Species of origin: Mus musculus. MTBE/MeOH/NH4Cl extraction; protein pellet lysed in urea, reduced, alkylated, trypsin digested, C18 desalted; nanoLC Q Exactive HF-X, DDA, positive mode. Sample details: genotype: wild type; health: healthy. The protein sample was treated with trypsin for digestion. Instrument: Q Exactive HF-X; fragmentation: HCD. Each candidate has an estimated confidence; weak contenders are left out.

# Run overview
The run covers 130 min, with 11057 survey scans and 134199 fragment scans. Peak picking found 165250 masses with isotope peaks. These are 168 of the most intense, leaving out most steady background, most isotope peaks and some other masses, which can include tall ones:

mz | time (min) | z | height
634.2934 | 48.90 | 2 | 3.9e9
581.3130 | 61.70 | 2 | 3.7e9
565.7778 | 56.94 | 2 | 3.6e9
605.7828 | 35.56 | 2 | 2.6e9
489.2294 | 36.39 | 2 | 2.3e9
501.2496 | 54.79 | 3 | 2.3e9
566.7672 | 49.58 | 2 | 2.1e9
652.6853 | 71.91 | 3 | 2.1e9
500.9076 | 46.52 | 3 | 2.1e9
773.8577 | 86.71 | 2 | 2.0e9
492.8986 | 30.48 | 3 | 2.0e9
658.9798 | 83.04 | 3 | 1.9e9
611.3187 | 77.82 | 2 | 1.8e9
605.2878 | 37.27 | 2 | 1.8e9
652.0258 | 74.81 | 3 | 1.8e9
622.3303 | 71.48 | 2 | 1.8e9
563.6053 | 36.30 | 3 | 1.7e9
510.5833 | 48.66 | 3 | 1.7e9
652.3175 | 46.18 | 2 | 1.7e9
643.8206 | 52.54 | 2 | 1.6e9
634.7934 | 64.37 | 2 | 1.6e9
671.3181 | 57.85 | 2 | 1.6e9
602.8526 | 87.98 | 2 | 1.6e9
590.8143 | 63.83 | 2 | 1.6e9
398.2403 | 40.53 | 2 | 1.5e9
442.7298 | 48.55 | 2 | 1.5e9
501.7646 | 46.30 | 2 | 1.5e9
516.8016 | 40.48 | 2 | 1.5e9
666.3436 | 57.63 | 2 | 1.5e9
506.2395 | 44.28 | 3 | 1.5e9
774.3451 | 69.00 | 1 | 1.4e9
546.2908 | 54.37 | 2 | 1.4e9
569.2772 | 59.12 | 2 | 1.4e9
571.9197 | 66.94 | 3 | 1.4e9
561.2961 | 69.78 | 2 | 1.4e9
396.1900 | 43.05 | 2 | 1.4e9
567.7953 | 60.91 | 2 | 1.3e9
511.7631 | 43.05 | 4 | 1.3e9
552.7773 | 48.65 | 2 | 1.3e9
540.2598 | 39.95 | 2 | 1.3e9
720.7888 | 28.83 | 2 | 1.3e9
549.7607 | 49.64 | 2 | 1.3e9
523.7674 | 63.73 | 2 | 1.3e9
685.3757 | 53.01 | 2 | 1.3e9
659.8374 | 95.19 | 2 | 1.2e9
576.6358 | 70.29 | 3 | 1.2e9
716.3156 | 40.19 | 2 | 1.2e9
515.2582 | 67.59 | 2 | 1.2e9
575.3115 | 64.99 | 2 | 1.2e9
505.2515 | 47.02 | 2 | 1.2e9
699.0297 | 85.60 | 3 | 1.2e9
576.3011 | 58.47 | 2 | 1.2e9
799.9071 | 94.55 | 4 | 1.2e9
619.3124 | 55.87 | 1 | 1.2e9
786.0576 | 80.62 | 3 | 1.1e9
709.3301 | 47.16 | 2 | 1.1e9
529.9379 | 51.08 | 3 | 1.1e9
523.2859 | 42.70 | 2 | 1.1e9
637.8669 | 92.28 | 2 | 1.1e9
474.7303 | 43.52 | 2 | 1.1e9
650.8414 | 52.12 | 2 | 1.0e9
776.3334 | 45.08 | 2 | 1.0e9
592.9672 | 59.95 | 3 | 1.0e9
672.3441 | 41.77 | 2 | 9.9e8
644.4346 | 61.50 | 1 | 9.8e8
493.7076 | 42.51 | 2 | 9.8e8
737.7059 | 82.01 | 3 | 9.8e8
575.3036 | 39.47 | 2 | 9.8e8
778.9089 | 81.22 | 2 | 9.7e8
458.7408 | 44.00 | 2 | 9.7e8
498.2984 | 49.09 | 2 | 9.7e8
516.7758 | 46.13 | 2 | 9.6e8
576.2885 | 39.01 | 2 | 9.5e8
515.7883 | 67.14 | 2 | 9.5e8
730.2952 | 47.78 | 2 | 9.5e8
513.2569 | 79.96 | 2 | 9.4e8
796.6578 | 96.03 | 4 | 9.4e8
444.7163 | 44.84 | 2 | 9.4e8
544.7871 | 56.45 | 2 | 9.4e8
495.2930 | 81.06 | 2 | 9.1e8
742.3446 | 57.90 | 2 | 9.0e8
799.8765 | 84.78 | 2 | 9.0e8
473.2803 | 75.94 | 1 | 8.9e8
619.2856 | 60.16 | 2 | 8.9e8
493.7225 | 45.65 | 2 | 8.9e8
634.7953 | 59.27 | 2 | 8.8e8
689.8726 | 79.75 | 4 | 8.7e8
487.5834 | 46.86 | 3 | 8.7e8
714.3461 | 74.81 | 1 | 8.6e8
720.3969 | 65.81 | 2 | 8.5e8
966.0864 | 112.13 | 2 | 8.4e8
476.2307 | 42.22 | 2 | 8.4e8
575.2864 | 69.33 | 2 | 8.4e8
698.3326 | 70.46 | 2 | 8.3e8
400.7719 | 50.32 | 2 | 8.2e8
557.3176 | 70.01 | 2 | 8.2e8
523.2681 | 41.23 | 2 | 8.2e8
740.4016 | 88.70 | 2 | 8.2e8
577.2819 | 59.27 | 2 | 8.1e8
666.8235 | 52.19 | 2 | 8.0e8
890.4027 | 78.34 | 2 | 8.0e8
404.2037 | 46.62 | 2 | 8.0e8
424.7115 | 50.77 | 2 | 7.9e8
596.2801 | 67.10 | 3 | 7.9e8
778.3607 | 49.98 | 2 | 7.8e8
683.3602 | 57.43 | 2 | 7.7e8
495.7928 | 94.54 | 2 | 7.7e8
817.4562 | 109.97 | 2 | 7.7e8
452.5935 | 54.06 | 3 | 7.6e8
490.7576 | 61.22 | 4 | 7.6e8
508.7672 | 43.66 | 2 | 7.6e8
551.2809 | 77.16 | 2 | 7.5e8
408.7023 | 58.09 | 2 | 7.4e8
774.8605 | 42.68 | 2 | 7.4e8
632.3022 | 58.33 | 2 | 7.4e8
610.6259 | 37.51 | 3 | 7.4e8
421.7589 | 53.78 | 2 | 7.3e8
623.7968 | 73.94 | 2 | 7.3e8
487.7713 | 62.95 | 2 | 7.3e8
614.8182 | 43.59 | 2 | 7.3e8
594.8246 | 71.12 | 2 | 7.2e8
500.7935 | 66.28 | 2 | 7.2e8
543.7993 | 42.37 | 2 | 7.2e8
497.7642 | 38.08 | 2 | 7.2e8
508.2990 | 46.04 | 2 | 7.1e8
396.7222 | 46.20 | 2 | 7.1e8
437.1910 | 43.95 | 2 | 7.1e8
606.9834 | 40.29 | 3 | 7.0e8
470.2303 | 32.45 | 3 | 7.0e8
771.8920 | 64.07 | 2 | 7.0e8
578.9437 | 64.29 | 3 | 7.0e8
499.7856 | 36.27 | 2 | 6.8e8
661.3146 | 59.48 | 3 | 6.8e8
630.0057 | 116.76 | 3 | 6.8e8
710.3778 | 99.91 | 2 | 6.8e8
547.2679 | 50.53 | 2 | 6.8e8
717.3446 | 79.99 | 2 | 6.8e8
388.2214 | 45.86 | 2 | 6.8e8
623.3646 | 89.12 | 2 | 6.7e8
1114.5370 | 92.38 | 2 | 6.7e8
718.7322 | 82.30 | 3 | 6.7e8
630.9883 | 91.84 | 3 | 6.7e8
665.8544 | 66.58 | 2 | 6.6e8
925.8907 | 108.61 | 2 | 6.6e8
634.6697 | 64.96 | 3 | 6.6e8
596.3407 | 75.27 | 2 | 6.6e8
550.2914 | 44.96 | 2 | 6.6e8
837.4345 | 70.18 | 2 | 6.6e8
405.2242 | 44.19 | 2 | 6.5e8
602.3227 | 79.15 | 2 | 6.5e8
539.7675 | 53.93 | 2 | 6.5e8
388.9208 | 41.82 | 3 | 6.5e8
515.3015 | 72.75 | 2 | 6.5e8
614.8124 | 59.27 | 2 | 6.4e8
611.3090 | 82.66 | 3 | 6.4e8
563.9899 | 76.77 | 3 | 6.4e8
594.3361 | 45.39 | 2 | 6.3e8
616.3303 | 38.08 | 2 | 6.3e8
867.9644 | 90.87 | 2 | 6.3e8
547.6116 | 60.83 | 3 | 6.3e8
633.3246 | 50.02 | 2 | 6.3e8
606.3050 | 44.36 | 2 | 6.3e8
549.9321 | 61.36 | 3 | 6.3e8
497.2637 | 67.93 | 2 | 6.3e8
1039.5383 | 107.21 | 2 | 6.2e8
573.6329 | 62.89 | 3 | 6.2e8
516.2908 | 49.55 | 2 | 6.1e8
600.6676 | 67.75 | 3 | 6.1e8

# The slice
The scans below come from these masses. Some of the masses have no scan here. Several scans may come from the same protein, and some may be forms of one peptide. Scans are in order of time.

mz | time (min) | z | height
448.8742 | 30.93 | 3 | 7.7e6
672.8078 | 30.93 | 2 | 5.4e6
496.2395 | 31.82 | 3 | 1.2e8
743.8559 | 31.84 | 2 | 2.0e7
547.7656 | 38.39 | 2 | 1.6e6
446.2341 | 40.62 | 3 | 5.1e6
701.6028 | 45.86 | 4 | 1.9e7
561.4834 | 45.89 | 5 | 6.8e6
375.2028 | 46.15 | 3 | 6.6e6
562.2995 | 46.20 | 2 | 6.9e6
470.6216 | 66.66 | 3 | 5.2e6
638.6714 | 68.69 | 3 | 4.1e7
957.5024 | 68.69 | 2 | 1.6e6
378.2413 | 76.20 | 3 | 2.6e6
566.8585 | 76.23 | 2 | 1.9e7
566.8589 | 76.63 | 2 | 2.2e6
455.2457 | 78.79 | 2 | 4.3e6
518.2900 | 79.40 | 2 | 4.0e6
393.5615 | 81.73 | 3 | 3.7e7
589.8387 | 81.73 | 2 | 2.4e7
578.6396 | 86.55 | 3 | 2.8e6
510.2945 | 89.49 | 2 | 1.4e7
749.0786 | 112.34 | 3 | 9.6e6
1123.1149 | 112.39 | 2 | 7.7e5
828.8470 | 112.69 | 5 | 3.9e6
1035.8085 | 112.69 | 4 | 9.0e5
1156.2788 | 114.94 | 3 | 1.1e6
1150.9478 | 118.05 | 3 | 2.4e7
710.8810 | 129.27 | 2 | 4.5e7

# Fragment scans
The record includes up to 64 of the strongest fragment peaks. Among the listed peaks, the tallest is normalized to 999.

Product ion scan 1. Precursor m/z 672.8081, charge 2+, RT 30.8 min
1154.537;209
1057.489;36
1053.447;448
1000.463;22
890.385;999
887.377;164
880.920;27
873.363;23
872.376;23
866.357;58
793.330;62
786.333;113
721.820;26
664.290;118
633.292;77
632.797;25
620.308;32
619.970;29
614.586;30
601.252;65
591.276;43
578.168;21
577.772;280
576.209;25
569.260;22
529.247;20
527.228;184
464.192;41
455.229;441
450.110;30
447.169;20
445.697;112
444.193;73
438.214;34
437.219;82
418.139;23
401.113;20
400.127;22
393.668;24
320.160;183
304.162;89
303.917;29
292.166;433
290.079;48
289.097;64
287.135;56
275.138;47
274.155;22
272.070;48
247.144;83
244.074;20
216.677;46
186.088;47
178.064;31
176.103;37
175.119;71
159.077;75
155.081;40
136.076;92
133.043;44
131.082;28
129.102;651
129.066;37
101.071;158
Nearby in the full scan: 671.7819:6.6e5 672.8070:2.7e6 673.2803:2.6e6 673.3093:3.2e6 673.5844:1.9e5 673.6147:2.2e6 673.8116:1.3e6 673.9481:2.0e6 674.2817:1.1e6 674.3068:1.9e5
Possible peptides:
1. YKYPEGSSEER, 99%
From: Protein-glutamine gamma-glutamyltransferase E (Tgm3, Q08189)
Matched peaks: 175.119 = y1 +R, 304.162 = y2 +E, 664.290 = y6, 793.330 = y7 +E, 890.385 = y8 +P, 445.697 = y8(2+), 1053.447 = y9 +Y, 527.228 = y9(2+), 591.276 = y10(2+) +K, 292.166 = b2 +YK, 455.229 = b3 +Y, 287.135 = y2-NH3, 872.376 = y8-H2O, 873.363 = y8-NH3, 274.155 = b2-H2O, 275.138 = b2-NH3, 437.219 = b3-H2O, 136.076 = immonium Y
Likely co-fragmented peptide: TGQC[+57.0215]EC[+57.0215]QPGITGQHC[+57.0215]ER (3+, m/z 673.28): 159.077 = b2, 447.169 = b4, 464.192 = y3, 576.209 = b5, 601.252 = y4, 786.333 = y6, 887.377 = y7, 1000.463 = y8, 1057.489 = y9, 1154.537 = y10

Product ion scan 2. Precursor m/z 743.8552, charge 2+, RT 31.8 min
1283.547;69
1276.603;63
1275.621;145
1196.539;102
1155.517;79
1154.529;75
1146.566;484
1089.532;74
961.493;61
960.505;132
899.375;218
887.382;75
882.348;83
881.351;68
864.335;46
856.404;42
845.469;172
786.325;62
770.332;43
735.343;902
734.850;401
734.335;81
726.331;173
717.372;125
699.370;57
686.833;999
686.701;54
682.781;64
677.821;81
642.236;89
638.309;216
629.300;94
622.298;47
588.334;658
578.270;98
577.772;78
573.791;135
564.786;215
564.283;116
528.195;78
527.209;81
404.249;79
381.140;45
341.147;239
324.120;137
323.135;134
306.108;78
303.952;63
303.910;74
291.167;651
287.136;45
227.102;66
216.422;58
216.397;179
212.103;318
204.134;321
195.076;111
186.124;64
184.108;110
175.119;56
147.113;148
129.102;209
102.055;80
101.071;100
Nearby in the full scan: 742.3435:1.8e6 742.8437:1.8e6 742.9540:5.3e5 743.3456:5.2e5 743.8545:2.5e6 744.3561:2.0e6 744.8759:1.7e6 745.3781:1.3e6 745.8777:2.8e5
Possible peptides:
1. NPEGEDKEPSISGK, 99%
From: Protein-glutamine gamma-glutamyltransferase E (Tgm3, Q08189)
Matched peaks: 147.113 = y1 +K, 204.134 = y2 +G, 291.167 = y3 +S, 404.249 = y4 +I, 588.334 = y6 +PS, 717.372 = y7 +E, 845.469 = y8 +K, 960.505 = y9 +D, 1089.532 = y10 +E, 1146.566 = y11 +G, 573.791 = y11(2+), 1275.621 = y12 +E, 638.309 = y12(2+), 686.833 = y13(2+) +P, 212.103 = b2 +NP, 341.147 = b3 +E, 527.209 = b5 +GE, 642.236 = b6 +D, 770.332 = b7 +K, 899.375 = b8 +E, 1196.539 = b11 +PSI, 129.102 = y1-H2O, 186.124 = y2-H2O, 699.370 = y7-H2O, 564.786 = y11-H2O(2+), 629.300 = y12-H2O(2+), 677.821 = y13-H2O(2+), 195.076 = b2-NH3, 323.135 = b3-H2O, 324.120 = b3-NH3, 381.140 = b4-NH3, 882.348 = b8-NH3, 184.108 = a2, 734.850 = parent-H2O(2+), 735.343 = parent-NH3(2+), 227.102 = int(PE), 528.195 = int(PEGED), 102.055 = immonium E

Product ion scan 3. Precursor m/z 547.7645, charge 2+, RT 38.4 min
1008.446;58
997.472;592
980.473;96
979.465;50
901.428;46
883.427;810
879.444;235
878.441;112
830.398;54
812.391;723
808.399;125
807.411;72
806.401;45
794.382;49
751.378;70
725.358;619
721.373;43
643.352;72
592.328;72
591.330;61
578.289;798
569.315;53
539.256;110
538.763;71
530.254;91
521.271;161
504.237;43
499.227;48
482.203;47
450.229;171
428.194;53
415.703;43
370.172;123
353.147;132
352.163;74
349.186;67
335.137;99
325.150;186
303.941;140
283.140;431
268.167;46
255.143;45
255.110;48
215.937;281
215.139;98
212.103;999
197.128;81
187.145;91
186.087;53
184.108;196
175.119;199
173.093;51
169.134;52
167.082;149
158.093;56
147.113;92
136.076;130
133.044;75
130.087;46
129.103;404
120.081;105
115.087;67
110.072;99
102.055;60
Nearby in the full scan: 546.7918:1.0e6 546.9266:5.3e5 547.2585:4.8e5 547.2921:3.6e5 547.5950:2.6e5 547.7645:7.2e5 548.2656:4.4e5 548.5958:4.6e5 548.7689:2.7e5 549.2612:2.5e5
Possible peptides:
1. PNASFGATSSR, 99%
From: Protein-glutamine gamma-glutamyltransferase E (Tgm3, Q08189)
Matched peaks: 175.119 = y1 +R, 349.186 = y3 +SS, 450.229 = y4 +T, 521.271 = y5 +A, 578.289 = y6 +G, 725.358 = y7 +F, 812.391 = y8 +S, 883.427 = y9 +A, 997.472 = y10 +N, 212.103 = b2 +PN, 283.140 = b3 +A, 370.172 = b4 +S, 158.093 = y1-NH3, 504.237 = y5-NH3, 794.382 = y8-H2O, 979.465 = y10-H2O, 352.163 = b4-H2O, 353.147 = b4-NH3, 499.227 = b5-H2O, 184.108 = a2, 255.143 = a3, 538.763 = parent-H2O(2+), 539.256 = parent-NH3(2+), 173.093 = int(AT), 186.087 = int(NA), 120.081 = immonium F

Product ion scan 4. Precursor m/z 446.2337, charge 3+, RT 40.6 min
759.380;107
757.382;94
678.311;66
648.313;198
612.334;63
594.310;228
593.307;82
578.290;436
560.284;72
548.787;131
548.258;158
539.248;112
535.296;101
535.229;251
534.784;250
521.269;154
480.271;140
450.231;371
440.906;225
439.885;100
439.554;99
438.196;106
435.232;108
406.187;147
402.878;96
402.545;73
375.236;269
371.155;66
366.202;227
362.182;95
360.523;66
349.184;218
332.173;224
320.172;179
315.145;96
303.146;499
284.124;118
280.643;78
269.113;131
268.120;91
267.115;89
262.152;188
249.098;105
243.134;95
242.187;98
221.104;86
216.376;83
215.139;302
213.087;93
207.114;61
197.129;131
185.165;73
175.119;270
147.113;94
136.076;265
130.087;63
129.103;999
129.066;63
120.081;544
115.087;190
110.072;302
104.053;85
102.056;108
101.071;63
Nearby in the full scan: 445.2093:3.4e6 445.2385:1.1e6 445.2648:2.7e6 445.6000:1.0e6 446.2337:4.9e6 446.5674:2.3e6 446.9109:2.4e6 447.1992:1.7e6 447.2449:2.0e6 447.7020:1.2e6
Against scan 3, this peptide measures about 242.16 Da heavier. Shared peaks include scan 3's y1, y3, y4, y5 and y6. Shifted by that mass: scan 3's b4 to 612.334 (b6 here).
Possible peptides:
1. LKPN[+0.9840]ASFGATSSR, 95%
From: Protein-glutamine gamma-glutamyltransferase E (Tgm3, Q08189)
Matched peaks: 175.119 = y1 +R, 262.152 = y2 +S, 349.184 = y3 +S, 450.231 = y4 +T, 521.269 = y5 +A, 578.290 = y6 +G, 548.258 = y11(2+), 242.187 = b2 +LK, 612.334 = b6, 560.284 = y6-H2O, 280.643 = y6-H2O(2+), 539.248 = y11-H2O(2+), 435.232 = b9-H2O(2+), 284.124 = int(PN[+0.9840]A), 371.155 = int(PN[+0.9840]AS), 120.081 = immonium F

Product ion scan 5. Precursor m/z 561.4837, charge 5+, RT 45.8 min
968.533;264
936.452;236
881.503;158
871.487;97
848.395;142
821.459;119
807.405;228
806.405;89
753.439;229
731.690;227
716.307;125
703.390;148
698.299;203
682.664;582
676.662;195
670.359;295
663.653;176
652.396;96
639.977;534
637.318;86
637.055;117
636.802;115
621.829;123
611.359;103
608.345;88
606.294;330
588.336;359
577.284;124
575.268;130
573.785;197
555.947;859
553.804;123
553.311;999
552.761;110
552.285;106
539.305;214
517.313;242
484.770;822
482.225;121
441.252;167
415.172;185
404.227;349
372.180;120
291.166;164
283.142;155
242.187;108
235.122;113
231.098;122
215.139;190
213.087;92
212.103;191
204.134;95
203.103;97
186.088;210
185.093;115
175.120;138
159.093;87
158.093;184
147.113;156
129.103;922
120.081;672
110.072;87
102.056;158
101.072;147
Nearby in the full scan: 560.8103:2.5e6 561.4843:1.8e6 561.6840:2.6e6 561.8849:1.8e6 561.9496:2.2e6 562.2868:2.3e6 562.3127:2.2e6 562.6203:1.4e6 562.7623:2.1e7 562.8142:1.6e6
Against scan 2, the neutral mass is about 1316.69 Da heavier. The peaks in common include that scan's y1, y2, y3, y6 and y11(2+).
Possible peptides:
1. LKPNASFGATSSRNPEGEDKEPSISGK, 90%
From: Protein-glutamine gamma-glutamyltransferase E (Tgm3, Q08189)
Matched peaks: 147.113 = y1 +K, 204.134 = y2 +G, 291.166 = y3 +S, 588.336 = y6 +PSI, 573.785 = y11(2+), 577.284 = y16(3+), 606.294 = y17(3+) +S, 639.977 = y18(3+) +T, 663.653 = y19(3+) +A, 682.664 = y20(3+) +G, 731.690 = y21(3+) +F, 242.187 = b2 +LK, 129.103 = y1-H2O, 283.142 = int(PNA), 102.056 = immonium E, 120.081 = immonium F

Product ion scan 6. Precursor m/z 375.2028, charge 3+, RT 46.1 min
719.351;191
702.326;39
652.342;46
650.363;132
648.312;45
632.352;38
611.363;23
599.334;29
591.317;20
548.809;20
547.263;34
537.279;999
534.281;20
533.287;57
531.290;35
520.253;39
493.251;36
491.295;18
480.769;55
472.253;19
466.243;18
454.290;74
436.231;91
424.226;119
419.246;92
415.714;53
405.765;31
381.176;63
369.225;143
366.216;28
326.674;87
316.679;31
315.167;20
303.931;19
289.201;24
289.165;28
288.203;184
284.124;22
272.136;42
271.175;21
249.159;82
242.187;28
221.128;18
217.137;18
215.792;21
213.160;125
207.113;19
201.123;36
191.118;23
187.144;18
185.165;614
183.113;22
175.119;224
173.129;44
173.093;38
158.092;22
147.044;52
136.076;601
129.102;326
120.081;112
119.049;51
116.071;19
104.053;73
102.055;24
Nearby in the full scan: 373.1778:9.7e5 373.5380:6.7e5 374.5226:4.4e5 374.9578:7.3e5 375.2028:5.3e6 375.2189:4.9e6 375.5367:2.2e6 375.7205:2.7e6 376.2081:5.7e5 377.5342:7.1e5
Possible peptides:
1. YLKADNMIR, 99%
From: Protein-glutamine gamma-glutamyltransferase E (Tgm3, Q08189)
Matched peaks: 175.119 = y1 +R, 288.203 = y2 +I, 419.246 = y3 +M, 533.287 = y4 +N, 648.312 = y5 +D, 719.351 = y6 +A, 424.226 = y7(2+) +K, 480.769 = y8(2+) +L, 591.317 = b5, 158.092 = y1-NH3, 271.175 = y2-NH3, 702.326 = y6-NH3, 415.714 = y7-NH3(2+), 472.253 = y8-NH3(2+), 466.243 = b8-H2O(2+), 249.159 = a2, 315.167 = int(KAD), 104.053 = immonium M, 136.076 = immonium Y

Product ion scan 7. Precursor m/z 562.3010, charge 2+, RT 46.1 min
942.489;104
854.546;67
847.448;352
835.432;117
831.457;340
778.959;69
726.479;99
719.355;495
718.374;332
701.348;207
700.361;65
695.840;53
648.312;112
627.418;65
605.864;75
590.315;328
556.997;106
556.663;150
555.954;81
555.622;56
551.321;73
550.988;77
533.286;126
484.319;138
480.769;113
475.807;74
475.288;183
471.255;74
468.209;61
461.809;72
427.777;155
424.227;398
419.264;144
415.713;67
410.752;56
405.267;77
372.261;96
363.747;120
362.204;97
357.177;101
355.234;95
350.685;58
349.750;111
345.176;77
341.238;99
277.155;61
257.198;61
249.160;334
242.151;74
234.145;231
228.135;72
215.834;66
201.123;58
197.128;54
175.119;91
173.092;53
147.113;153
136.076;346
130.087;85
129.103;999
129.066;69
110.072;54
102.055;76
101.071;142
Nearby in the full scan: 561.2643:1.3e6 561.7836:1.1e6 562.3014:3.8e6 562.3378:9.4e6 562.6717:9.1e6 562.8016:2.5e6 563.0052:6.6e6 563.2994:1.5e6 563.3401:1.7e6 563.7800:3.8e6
Same neutral mass as scan 6, at another charge and at about the same time. The peaks in common include that scan's y1, y4, y5, y6, y7(2+) and y8(2+).
Possible peptides:
1. YLKADNMIR, 99%
From: Protein-glutamine gamma-glutamyltransferase E (Tgm3, Q08189)
Matched peaks: 175.119 = y1 +R, 533.286 = y4 +NMI, 648.312 = y5 +D, 719.355 = y6 +A, 847.448 = y7 +K, 424.227 = y7(2+), 480.769 = y8(2+) +L, 277.155 = b2 +YL, 701.348 = y6-H2O, 415.713 = y7-NH3(2+), 249.160 = a2, 136.076 = immonium Y

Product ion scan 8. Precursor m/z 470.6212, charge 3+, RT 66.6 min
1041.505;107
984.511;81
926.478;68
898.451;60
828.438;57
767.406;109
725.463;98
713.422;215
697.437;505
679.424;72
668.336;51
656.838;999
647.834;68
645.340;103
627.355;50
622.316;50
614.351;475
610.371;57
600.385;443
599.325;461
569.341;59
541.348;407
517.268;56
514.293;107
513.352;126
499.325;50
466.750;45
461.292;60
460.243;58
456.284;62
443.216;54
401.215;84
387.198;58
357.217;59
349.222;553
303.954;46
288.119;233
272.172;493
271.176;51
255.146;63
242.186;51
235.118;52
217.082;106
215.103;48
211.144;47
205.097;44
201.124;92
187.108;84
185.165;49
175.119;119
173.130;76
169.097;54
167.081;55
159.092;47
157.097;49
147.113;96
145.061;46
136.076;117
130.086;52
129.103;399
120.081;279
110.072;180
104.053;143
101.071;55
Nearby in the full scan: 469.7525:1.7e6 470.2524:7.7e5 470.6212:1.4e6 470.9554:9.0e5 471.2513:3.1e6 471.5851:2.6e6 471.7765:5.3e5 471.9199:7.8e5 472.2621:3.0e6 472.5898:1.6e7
Possible peptides:
1. GSLKIDVPSLRPK, 99%
From: Protein-glutamine gamma-glutamyltransferase E (Tgm3, Q08189)
Matched peaks: 147.113 = y1 +K, 513.352 = y4 +LRP, 600.385 = y5 +S, 697.437 = y6 +P, 349.222 = y6(2+), 145.061 = b2 +GS, 499.325 = b5 +LKI, 614.351 = b6 +D, 713.422 = b7 +V, 357.217 = b7(2+), 129.103 = y1-H2O, 130.086 = y1-NH3, 679.424 = y6-H2O, 456.284 = int(KIDV)

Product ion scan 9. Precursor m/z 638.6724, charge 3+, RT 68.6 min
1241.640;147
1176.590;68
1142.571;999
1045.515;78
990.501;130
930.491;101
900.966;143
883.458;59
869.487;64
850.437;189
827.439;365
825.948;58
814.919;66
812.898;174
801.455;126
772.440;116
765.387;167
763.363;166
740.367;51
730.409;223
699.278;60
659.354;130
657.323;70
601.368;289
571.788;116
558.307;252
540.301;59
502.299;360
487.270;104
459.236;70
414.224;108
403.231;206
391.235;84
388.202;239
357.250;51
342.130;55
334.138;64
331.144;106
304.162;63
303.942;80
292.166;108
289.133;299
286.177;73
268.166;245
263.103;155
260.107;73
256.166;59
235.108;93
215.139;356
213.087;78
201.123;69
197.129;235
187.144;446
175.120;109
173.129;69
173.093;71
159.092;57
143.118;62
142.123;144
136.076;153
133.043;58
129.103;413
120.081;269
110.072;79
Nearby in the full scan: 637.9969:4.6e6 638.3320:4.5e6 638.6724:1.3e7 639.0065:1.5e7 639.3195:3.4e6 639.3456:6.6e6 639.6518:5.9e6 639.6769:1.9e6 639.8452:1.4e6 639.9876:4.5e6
Possible peptides:
1. ITAVC[+57.0215]KVPDEAEVVVER, 99%
From: Protein-glutamine gamma-glutamyltransferase E (Tgm3, Q08189)
Matched peaks: 175.120 = y1 +R, 304.162 = y2 +E, 403.231 = y3 +V, 502.299 = y4 +V, 601.368 = y5 +V, 730.409 = y6 +E, 801.455 = y7 +A, 930.491 = y8 +E, 1045.515 = y9 +D, 1142.571 = y10 +P, 571.788 = y10(2+), 1241.640 = y11 +V, 765.387 = y13(2+) +C[+57.0215]K, 814.919 = y14(2+) +V, 850.437 = y15(2+) +A, 900.966 = y16(2+) +T, 215.139 = b2 +IT, 286.177 = b3 +A, 772.440 = b7, 869.487 = b8 +P, 657.323 = b12(2+), 197.129 = b2-H2O, 268.166 = b3-H2O, 187.144 = a2, 173.093 = int(TA), 213.087 = int(PD), 260.107 = int(VC[+57.0215]), 289.133 = int(C[+57.0215]K), 331.144 = int(AVC[+57.0215]), 342.130 = int(PDE), 388.202 = int(VC[+57.0215]K), 459.236 = int(AVC[+57.0215]K), 487.270 = int(VC[+57.0215]KV), 133.043 = immonium C(cam)

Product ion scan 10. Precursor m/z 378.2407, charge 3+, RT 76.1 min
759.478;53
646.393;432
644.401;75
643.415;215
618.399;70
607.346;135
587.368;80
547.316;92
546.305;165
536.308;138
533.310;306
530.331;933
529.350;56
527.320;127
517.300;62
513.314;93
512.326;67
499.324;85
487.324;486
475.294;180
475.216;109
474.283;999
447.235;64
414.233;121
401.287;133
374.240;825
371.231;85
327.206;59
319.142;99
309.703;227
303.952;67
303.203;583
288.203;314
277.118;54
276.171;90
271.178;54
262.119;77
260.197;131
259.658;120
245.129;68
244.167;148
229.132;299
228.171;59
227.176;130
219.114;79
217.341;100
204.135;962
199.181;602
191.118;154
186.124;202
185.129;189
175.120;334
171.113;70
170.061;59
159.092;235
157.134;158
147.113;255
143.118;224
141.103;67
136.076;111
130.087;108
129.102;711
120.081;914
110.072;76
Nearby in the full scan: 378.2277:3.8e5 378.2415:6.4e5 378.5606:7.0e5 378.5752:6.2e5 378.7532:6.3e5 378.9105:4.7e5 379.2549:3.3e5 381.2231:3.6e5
Possible peptides:
1. FKVTGILAVGK, 99%
From: Protein-glutamine gamma-glutamyltransferase E (Tgm3, Q08189)
Matched peaks: 147.113 = y1 +K, 204.135 = y2 +G, 303.203 = y3 +V, 374.240 = y4 +A, 487.324 = y5 +L, 244.167 = y5(2+), 276.171 = b2 +FK, 533.310 = b5 +VTG, 646.393 = b6 +I, 759.478 = b7 +L, 129.102 = y1-H2O, 130.087 = y1-NH3, 186.124 = y2-H2O, 618.399 = a6, 371.231 = int(VTGI), 120.081 = immonium F

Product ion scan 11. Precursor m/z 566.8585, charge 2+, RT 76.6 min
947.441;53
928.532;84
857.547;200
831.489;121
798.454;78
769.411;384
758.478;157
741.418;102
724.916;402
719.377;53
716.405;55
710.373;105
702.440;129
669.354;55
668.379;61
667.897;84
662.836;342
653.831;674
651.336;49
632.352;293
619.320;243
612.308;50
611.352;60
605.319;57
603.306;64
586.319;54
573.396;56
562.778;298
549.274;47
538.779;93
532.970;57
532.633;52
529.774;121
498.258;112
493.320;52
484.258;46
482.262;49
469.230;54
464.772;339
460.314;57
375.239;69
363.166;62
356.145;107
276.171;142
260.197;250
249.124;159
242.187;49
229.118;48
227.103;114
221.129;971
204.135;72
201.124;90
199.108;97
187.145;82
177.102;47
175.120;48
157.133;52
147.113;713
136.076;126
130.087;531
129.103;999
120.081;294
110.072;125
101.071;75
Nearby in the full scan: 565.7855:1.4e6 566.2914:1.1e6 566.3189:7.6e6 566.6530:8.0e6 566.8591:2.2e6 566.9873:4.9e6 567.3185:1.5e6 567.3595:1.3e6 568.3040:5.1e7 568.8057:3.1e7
Same neutral mass as scan 10, at another charge and at about the same time. Shared peaks include that scan's b2, y1 and y2.
Possible peptides:
1. FKVTGILAVGK, 99%
From: Protein-glutamine gamma-glutamyltransferase E (Tgm3, Q08189)
Matched peaks: 147.113 = y1 +K, 204.135 = y2 +G, 758.478 = y8, 857.547 = y9 +V, 493.320 = y10(2+) +K, 276.171 = b2 +FK, 375.239 = b3 +V, 129.103 = y1-H2O, 130.087 = y1-NH3, 120.081 = immonium F
Likely co-fragmented peptide: TFNIRHPEELSLLK (3+, m/z 566.32): 249.124 = b2, 260.197 = y2, 363.166 = b3, 460.314 = y4, 573.396 = y5, 632.352 = b5, 702.440 = y6, 769.411 = b6, 831.489 = y7, 928.532 = y8

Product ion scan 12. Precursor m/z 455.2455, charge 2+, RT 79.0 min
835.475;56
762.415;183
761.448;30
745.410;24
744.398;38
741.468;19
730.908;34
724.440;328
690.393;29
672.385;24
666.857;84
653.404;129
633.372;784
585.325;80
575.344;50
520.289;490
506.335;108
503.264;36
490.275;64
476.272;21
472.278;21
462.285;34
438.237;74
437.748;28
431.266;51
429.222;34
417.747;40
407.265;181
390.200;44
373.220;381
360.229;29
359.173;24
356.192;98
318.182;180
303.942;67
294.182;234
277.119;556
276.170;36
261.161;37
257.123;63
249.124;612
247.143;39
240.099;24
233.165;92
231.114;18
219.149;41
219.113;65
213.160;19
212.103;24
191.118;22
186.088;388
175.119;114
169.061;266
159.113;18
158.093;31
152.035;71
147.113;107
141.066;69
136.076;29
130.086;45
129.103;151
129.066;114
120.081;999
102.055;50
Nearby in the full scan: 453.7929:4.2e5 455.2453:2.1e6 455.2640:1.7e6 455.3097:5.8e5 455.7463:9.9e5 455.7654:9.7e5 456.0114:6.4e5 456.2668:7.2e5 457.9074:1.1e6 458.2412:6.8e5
Possible peptides:
1. FEIFPTR, 99%
From: Protein-glutamine gamma-glutamyltransferase E (Tgm3, Q08189)
Matched peaks: 175.119 = y1 +R, 276.170 = y2 +T, 373.220 = y3 +P, 520.289 = y4 +F, 633.372 = y5 +I, 762.415 = y6 +E, 277.119 = b2 +FE, 390.200 = b3 +I, 158.093 = y1-NH3, 356.192 = y3-NH3, 503.264 = y4-NH3, 744.398 = y6-H2O, 249.124 = a2, 233.165 = int(IF-CO), 261.161 = int(IF), 102.055 = immonium E, 120.081 = immonium F
Likely co-fragmented peptide: GQAFVIFK (2+, m/z 455.26): 147.113 = y1, 186.088 = b2, 257.123 = b3, 294.182 = y2, 407.265 = y3, 506.335 = y4, 653.404 = y5, 724.440 = y6

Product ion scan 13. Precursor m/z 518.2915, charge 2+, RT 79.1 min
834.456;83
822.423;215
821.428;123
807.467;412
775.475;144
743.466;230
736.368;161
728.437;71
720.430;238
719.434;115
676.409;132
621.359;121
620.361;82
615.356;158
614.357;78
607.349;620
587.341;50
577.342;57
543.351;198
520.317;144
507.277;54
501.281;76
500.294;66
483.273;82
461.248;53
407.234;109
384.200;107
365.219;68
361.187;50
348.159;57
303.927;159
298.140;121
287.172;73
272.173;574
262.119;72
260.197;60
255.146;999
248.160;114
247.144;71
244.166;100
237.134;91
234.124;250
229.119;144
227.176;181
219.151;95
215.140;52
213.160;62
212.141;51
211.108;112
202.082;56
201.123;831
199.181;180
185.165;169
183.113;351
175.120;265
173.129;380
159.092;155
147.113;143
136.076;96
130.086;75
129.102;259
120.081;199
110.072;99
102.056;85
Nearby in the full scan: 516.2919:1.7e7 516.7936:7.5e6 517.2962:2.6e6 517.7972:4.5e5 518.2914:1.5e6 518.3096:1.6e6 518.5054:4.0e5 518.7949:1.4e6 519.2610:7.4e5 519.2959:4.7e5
Possible peptides:
1. EVSLSLM[+15.9949]LK, 99%
From: Protein-glutamine gamma-glutamyltransferase E (Tgm3, Q08189)
Matched peaks: 147.113 = y1 +K, 260.197 = y2 +L, 407.234 = y3 +M[+15.9949], 520.317 = y4 +L, 607.349 = y5 +S, 720.430 = y6 +L, 807.467 = y7 +S, 229.119 = b2 +EV, 129.102 = y1-H2O, 130.086 = y1-NH3, 543.351 = y5-CH4SO, 743.466 = y7-CH4SO, 211.108 = b2-H2O, 298.140 = b3-H2O, 102.056 = a1, 201.123 = a2, 348.159 = int(SLM[+15.9949])

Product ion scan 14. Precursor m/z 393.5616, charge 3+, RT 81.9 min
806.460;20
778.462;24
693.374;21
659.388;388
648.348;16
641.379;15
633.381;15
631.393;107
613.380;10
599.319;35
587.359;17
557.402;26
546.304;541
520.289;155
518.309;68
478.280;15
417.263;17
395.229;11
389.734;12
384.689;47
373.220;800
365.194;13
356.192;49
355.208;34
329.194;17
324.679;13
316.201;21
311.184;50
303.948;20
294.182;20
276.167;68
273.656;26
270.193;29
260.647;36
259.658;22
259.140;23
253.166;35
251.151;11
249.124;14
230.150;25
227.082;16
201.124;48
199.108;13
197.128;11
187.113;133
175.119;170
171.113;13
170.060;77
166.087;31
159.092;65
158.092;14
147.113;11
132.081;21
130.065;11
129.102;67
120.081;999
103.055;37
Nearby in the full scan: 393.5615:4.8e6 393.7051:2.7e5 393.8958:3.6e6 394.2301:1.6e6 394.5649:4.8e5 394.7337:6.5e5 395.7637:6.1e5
Relative to scan 12, this peptide measures about 269.19 Da heavier. Shared peaks include that scan's y1, y2, y3 and y4. Shifted by that mass: scan 12's b2 to 546.304 (b4 here), b3 to 659.388 (b5 here).
Possible peptides:
1. IRFEIFPTR, 99%
From: Protein-glutamine gamma-glutamyltransferase E (Tgm3, Q08189)
Matched peaks: 175.119 = y1 +R, 276.167 = y2 +T, 373.220 = y3 +P, 187.113 = y3(2+), 520.289 = y4 +F, 260.647 = y4(2+), 270.193 = b2 +IR, 417.263 = b3 +F, 546.304 = b4 +E, 273.656 = b4(2+), 659.388 = b5 +I, 806.460 = b6 +F, 158.092 = y1-NH3, 259.140 = y2-NH3, 355.208 = y3-H2O, 356.192 = y3-NH3, 253.166 = b2-NH3, 641.379 = b5-H2O, 518.309 = a4, 631.393 = a5, 778.462 = a6, 171.113 = int(PT-CO), 199.108 = int(PT), 120.081 = immonium F

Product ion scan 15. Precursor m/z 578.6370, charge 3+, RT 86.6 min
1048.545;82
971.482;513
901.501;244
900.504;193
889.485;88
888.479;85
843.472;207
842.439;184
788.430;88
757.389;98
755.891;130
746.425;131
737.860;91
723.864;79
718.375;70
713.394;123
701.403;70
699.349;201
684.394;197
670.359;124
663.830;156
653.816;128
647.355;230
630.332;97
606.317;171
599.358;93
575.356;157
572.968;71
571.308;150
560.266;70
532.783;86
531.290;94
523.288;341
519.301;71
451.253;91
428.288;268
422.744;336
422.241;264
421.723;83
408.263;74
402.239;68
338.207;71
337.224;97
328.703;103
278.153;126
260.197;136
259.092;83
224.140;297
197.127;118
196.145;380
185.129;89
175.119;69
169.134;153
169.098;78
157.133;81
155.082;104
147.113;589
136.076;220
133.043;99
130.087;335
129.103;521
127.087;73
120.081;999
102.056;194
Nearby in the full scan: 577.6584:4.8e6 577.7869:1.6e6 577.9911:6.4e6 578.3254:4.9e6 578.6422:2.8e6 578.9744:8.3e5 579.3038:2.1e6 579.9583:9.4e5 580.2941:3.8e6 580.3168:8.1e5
Possible peptides: no reliable match

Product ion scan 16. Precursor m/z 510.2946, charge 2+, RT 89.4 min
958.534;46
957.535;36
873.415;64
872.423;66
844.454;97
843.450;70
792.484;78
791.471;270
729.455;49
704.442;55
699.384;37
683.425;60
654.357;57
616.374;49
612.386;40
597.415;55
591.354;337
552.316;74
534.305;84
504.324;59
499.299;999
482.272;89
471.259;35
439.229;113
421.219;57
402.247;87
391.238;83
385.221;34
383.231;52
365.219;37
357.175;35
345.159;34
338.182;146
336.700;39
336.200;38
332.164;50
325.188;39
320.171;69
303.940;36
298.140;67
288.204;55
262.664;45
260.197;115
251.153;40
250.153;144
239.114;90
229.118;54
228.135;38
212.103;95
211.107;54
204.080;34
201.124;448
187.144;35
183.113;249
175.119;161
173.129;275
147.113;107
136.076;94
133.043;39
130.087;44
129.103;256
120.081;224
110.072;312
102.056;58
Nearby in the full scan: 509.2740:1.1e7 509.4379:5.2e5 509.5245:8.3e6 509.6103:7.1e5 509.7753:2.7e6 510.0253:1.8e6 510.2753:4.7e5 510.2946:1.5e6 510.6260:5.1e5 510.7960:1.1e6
Compared with scan 13, the neutral mass is about 15.99 Da lighter. Recurring here: scan 13's b2, y1 and y2. Shifted by that mass: that scan's y3 to 391.238, y4 to 504.324, y5 to 591.354, y6 to 704.442, y7 to 791.471.
Possible peptides:
1. EVSLSLMLK, 99%
From: Protein-glutamine gamma-glutamyltransferase E (Tgm3, Q08189)
Matched peaks: 147.113 = y1 +K, 260.197 = y2 +L, 391.238 = y3 +M, 504.324 = y4 +L, 591.354 = y5 +S, 704.442 = y6 +L, 791.471 = y7 +S, 229.118 = b2 +EV, 129.103 = y1-H2O, 130.087 = y1-NH3, 211.107 = b2-H2O, 298.140 = b3-H2O, 102.056 = a1, 201.124 = a2, 332.164 = int(SLM)

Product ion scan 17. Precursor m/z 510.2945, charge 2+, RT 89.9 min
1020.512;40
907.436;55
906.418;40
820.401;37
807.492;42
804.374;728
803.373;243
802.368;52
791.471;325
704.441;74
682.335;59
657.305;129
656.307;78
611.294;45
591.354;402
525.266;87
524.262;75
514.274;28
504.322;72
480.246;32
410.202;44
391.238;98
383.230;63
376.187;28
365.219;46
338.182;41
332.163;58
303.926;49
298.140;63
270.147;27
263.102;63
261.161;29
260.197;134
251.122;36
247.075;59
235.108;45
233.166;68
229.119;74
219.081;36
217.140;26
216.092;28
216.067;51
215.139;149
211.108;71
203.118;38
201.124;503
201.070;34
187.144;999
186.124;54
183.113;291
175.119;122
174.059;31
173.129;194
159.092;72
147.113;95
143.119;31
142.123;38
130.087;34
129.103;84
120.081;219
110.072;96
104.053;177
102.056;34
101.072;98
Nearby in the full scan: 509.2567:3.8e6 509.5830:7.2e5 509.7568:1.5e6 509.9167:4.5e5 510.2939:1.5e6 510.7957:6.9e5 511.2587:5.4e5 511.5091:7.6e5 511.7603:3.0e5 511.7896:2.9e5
Same precursor as scan 16. The peaks in common include scan 16's b2, y1, y2, y3, y4, y5, y6 and y7.
Possible peptides:
1. EVSLSLMLK, 99%
From: Protein-glutamine gamma-glutamyltransferase E (Tgm3, Q08189)
Matched peaks: 147.113 = y1 +K, 260.197 = y2 +L, 391.238 = y3 +M, 504.322 = y4 +L, 591.354 = y5 +S, 704.441 = y6 +L, 791.471 = y7 +S, 229.119 = b2 +EV, 129.103 = y1-H2O, 130.087 = y1-NH3, 211.108 = b2-H2O, 298.140 = b3-H2O, 102.056 = a1, 201.124 = a2, 332.163 = int(SLM), 104.053 = immonium M

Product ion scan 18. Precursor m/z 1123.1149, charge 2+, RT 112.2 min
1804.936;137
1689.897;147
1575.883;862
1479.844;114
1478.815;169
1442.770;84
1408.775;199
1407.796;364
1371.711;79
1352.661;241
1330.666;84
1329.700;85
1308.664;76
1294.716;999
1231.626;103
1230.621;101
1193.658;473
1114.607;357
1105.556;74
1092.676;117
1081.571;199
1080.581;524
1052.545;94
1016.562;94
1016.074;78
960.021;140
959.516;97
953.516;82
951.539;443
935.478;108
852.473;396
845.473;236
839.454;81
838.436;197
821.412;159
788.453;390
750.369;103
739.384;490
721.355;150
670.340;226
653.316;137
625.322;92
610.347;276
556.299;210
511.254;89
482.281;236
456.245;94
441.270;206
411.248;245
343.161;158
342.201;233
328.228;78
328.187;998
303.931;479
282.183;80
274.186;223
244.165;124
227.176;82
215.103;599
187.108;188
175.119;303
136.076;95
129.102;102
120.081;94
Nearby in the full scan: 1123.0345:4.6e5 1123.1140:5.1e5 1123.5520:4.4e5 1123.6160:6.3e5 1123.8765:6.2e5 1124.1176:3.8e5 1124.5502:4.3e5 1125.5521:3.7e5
Possible peptides:
1. DVILDNPALTLEVLEQAHVR, 99%
From: Protein-glutamine gamma-glutamyltransferase E (Tgm3, Q08189)
Matched peaks: 175.119 = y1 +R, 274.186 = y2 +V, 411.248 = y3 +H, 482.281 = y4 +A, 610.347 = y5 +Q, 739.384 = y6 +E, 852.473 = y7 +L, 951.539 = y8 +V, 1080.581 = y9 +E, 1193.658 = y10 +L, 1294.716 = y11 +T, 1407.796 = y12 +L, 1478.815 = y13 +A, 1575.883 = y14 +P, 788.453 = y14(2+), 1689.897 = y15 +N, 845.473 = y15(2+), 1804.936 = y16 +D, 959.516 = y17(2+) +L, 1016.074 = y18(2+) +I, 215.103 = b2 +DV, 328.187 = b3 +I, 441.270 = b4 +L, 556.299 = b5 +D, 670.340 = b6 +N, 838.436 = b8 +PA, 1052.545 = b10 +LT, 653.316 = b6-NH3, 750.369 = b7-NH3, 821.412 = b8-NH3, 187.108 = a2, 1114.607 = parent-NH3(2+), 227.176 = int(IL), 282.183 = int(PAL), 342.201 = int(ILD), 343.161 = int(LDN), 456.245 = int(ILDN), 960.021 = y17(2+) 13C

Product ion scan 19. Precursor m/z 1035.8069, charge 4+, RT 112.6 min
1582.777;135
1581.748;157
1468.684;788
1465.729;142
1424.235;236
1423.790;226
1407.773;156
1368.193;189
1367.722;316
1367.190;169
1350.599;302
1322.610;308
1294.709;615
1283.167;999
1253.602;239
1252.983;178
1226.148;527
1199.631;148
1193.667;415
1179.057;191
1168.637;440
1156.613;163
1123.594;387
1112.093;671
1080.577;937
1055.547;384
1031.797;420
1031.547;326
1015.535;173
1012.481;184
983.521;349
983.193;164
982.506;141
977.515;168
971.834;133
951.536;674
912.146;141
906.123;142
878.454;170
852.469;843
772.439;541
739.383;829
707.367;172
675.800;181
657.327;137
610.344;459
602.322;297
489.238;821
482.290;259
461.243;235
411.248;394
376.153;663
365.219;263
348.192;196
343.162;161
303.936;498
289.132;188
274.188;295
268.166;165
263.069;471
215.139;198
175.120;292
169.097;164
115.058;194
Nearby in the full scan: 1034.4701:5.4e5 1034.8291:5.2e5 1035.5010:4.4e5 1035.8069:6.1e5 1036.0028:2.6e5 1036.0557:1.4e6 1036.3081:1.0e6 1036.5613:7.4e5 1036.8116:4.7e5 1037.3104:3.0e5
Compared with scan 18, this peptide measures about 1894.98 Da heavier. Recurring here: scan 18's y4, y5, y6, y7, y8, y9, y10 and y11.
Possible peptides:
1. ITAVC[+57.0215]KVPDEAEVVVERDVILDNPALTLEVLEQAHVR, 99%
From: Protein-glutamine gamma-glutamyltransferase E (Tgm3, Q08189)
Matched peaks: 175.120 = y1 +R, 274.188 = y2 +V, 411.248 = y3 +H, 482.290 = y4 +A, 610.344 = y5 +Q, 739.383 = y6 +E, 852.469 = y7 +L, 951.536 = y8 +V, 1080.577 = y9 +E, 1193.667 = y10 +L, 1294.709 = y11 +T, 602.322 = y16(3+), 1123.594 = y30(3+), 1156.613 = y31(3+) +V, 215.139 = b2 +IT, 772.439 = b7, 657.327 = b12(2+), 1055.547 = b19(2+), 1112.093 = b20(2+) +I, 1168.637 = b21(2+) +L, 1226.148 = b22(2+) +D, 1283.167 = b23(2+) +N, 1367.190 = b25(2+) +PA, 983.193 = b27(3+) +LT, 268.166 = b3-H2O, 1031.547 = parent-NH3(4+), 169.097 = int(PA), 289.132 = int(C[+57.0215]K), 343.162 = int(LDN), 983.521 = b27(3+) 13C, 1031.797 = parent-NH3(4+) 13C

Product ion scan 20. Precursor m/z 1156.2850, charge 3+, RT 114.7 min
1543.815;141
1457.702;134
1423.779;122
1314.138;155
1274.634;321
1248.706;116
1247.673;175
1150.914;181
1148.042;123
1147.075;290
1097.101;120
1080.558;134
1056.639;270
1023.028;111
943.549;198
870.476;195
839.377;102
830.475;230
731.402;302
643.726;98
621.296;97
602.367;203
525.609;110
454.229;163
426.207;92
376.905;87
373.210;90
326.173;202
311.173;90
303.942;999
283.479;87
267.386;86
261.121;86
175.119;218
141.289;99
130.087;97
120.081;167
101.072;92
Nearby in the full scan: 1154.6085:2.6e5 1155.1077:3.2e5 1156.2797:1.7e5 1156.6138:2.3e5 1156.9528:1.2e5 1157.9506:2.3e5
Possible peptides:
1. KPVNVQM[+15.9949]LFSNPLDQPVNNC[+57.0215]VLLVEGSGLLR, 90%
From: Protein-glutamine gamma-glutamyltransferase E (Tgm3, Q08189)
Matched peaks: 175.119 = y1 +R, 602.367 = y6, 731.402 = y7 +E, 830.475 = y8 +V, 943.549 = y9 +L, 1056.639 = y10 +L, 1543.815 = y14, 870.476 = y16(2+) +PV, 1097.101 = y20(2+), 1274.634 = b11, 1148.042 = b20-NH3(2+), 311.173 = int(PVN), 326.173 = int(PLD), 454.229 = int(PLDQ), 101.072 = immonium Q, 120.081 = immonium F

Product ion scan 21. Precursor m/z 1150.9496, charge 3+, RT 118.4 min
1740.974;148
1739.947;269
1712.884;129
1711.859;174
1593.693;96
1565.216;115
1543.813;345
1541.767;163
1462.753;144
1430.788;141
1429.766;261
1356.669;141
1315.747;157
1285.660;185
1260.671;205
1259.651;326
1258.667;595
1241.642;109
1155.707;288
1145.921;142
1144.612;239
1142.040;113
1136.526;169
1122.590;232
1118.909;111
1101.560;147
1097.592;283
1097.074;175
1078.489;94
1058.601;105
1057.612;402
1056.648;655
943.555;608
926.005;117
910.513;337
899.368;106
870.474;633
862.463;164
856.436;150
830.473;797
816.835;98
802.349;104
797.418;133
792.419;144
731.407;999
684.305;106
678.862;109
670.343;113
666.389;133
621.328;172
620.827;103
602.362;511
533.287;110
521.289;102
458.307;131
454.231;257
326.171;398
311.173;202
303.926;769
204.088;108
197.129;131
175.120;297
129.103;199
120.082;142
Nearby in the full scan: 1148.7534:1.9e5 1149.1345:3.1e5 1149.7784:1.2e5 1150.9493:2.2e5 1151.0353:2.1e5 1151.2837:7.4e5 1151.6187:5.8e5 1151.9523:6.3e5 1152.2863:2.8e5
Relative to scan 20, this peptide measures about 16.01 Da lighter. Shared peaks include scan 20's y1, y6, y7, y8, y9, y10, y14 and y16(2+).
Possible peptides:
1. KPVNVQMLFSNPLDQPVNNC[+57.0215]VLLVEGSGLLR, 99%
From: Protein-glutamine gamma-glutamyltransferase E (Tgm3, Q08189)
Matched peaks: 175.120 = y1 +R, 458.307 = y4 +GLL, 602.362 = y6 +GS, 731.407 = y7 +E, 830.473 = y8 +V, 943.555 = y9 +L, 1056.648 = y10 +L, 1155.707 = y11 +V, 1315.747 = y12 +C[+57.0215], 1429.766 = y13 +N, 1543.813 = y14 +N, 1739.947 = y16 +PV, 870.474 = y16(2+), 1097.074 = y20(2+), 666.389 = b6, 797.418 = b7 +M, 910.513 = b8 +L, 1144.612 = b10 +FS, 1258.667 = b11 +N, 792.419 = b14(2+) +PLD, 1711.859 = b15 +Q, 856.436 = b15(2+), 926.005 = y17-NH3(2+), 1241.642 = b11-NH3, 620.827 = b11-H2O(2+), 621.328 = b11-NH3(2+), 197.129 = int(PV), 311.173 = int(PVN), 326.171 = int(PLD), 454.231 = int(PLDQ), 120.082 = immonium F

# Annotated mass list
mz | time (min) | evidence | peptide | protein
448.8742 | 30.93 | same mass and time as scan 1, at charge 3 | YKYPEGSSEER | Tgm3
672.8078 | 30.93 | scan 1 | YKYPEGSSEER | Tgm3
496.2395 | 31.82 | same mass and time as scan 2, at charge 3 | NPEGEDKEPSISGK | Tgm3
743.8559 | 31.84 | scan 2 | NPEGEDKEPSISGK | Tgm3
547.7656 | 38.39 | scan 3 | PNASFGATSSR | Tgm3
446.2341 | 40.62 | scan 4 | LKPN[+0.9840]ASFGATSSR | Tgm3
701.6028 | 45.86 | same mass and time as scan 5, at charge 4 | LKPNASFGATSSRNPEGEDKEPSISGK | Tgm3
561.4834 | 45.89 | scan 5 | LKPNASFGATSSRNPEGEDKEPSISGK | Tgm3
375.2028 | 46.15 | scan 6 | YLKADNMIR | Tgm3
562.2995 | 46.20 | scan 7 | YLKADNMIR | Tgm3
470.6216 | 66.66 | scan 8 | GSLKIDVPSLRPK | Tgm3
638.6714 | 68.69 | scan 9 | ITAVC[+57.0215]KVPDEAEVVVER | Tgm3
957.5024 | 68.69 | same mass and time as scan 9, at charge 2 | ITAVC[+57.0215]KVPDEAEVVVER | Tgm3
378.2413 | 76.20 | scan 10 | FKVTGILAVGK | Tgm3
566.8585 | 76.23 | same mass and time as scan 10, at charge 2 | FKVTGILAVGK | Tgm3
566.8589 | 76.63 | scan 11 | FKVTGILAVGK | Tgm3
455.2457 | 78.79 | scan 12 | FEIFPTR | Tgm3
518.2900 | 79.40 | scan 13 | EVSLSLM[+15.9949]LK | Tgm3
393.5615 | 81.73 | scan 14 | IRFEIFPTR | Tgm3
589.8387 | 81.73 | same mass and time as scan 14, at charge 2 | IRFEIFPTR | Tgm3
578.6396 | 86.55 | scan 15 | unknown | -
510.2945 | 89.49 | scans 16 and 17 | EVSLSLMLK | Tgm3
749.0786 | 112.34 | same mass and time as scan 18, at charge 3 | DVILDNPALTLEVLEQAHVR | Tgm3
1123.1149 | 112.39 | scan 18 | DVILDNPALTLEVLEQAHVR | Tgm3
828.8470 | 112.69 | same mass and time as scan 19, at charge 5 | ITAVC[+57.0215]KVPDEAEVVVERDVILDNPALTLEVLEQAHVR | Tgm3
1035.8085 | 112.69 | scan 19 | ITAVC[+57.0215]KVPDEAEVVVERDVILDNPALTLEVLEQAHVR | Tgm3
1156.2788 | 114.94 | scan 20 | KPVNVQM[+15.9949]LFSNPLDQPVNNC[+57.0215]VLLVEGSGLLR | Tgm3
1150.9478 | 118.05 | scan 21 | KPVNVQMLFSNPLDQPVNNC[+57.0215]VLLVEGSGLLR | Tgm3
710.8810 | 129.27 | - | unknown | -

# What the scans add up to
- Scans 1, 2, 3, 4, 5, 6, 7, 8, 9, 10, 11, 12, 13, 14, 16, 17, 18, 19, 20 and 21: 15 peptides of Protein-glutamine gamma-glutamyltransferase E (Tgm3, Q08189). These scans cover residues 440-450, 460-506, 563-652 and 657-665 of its 693 residues.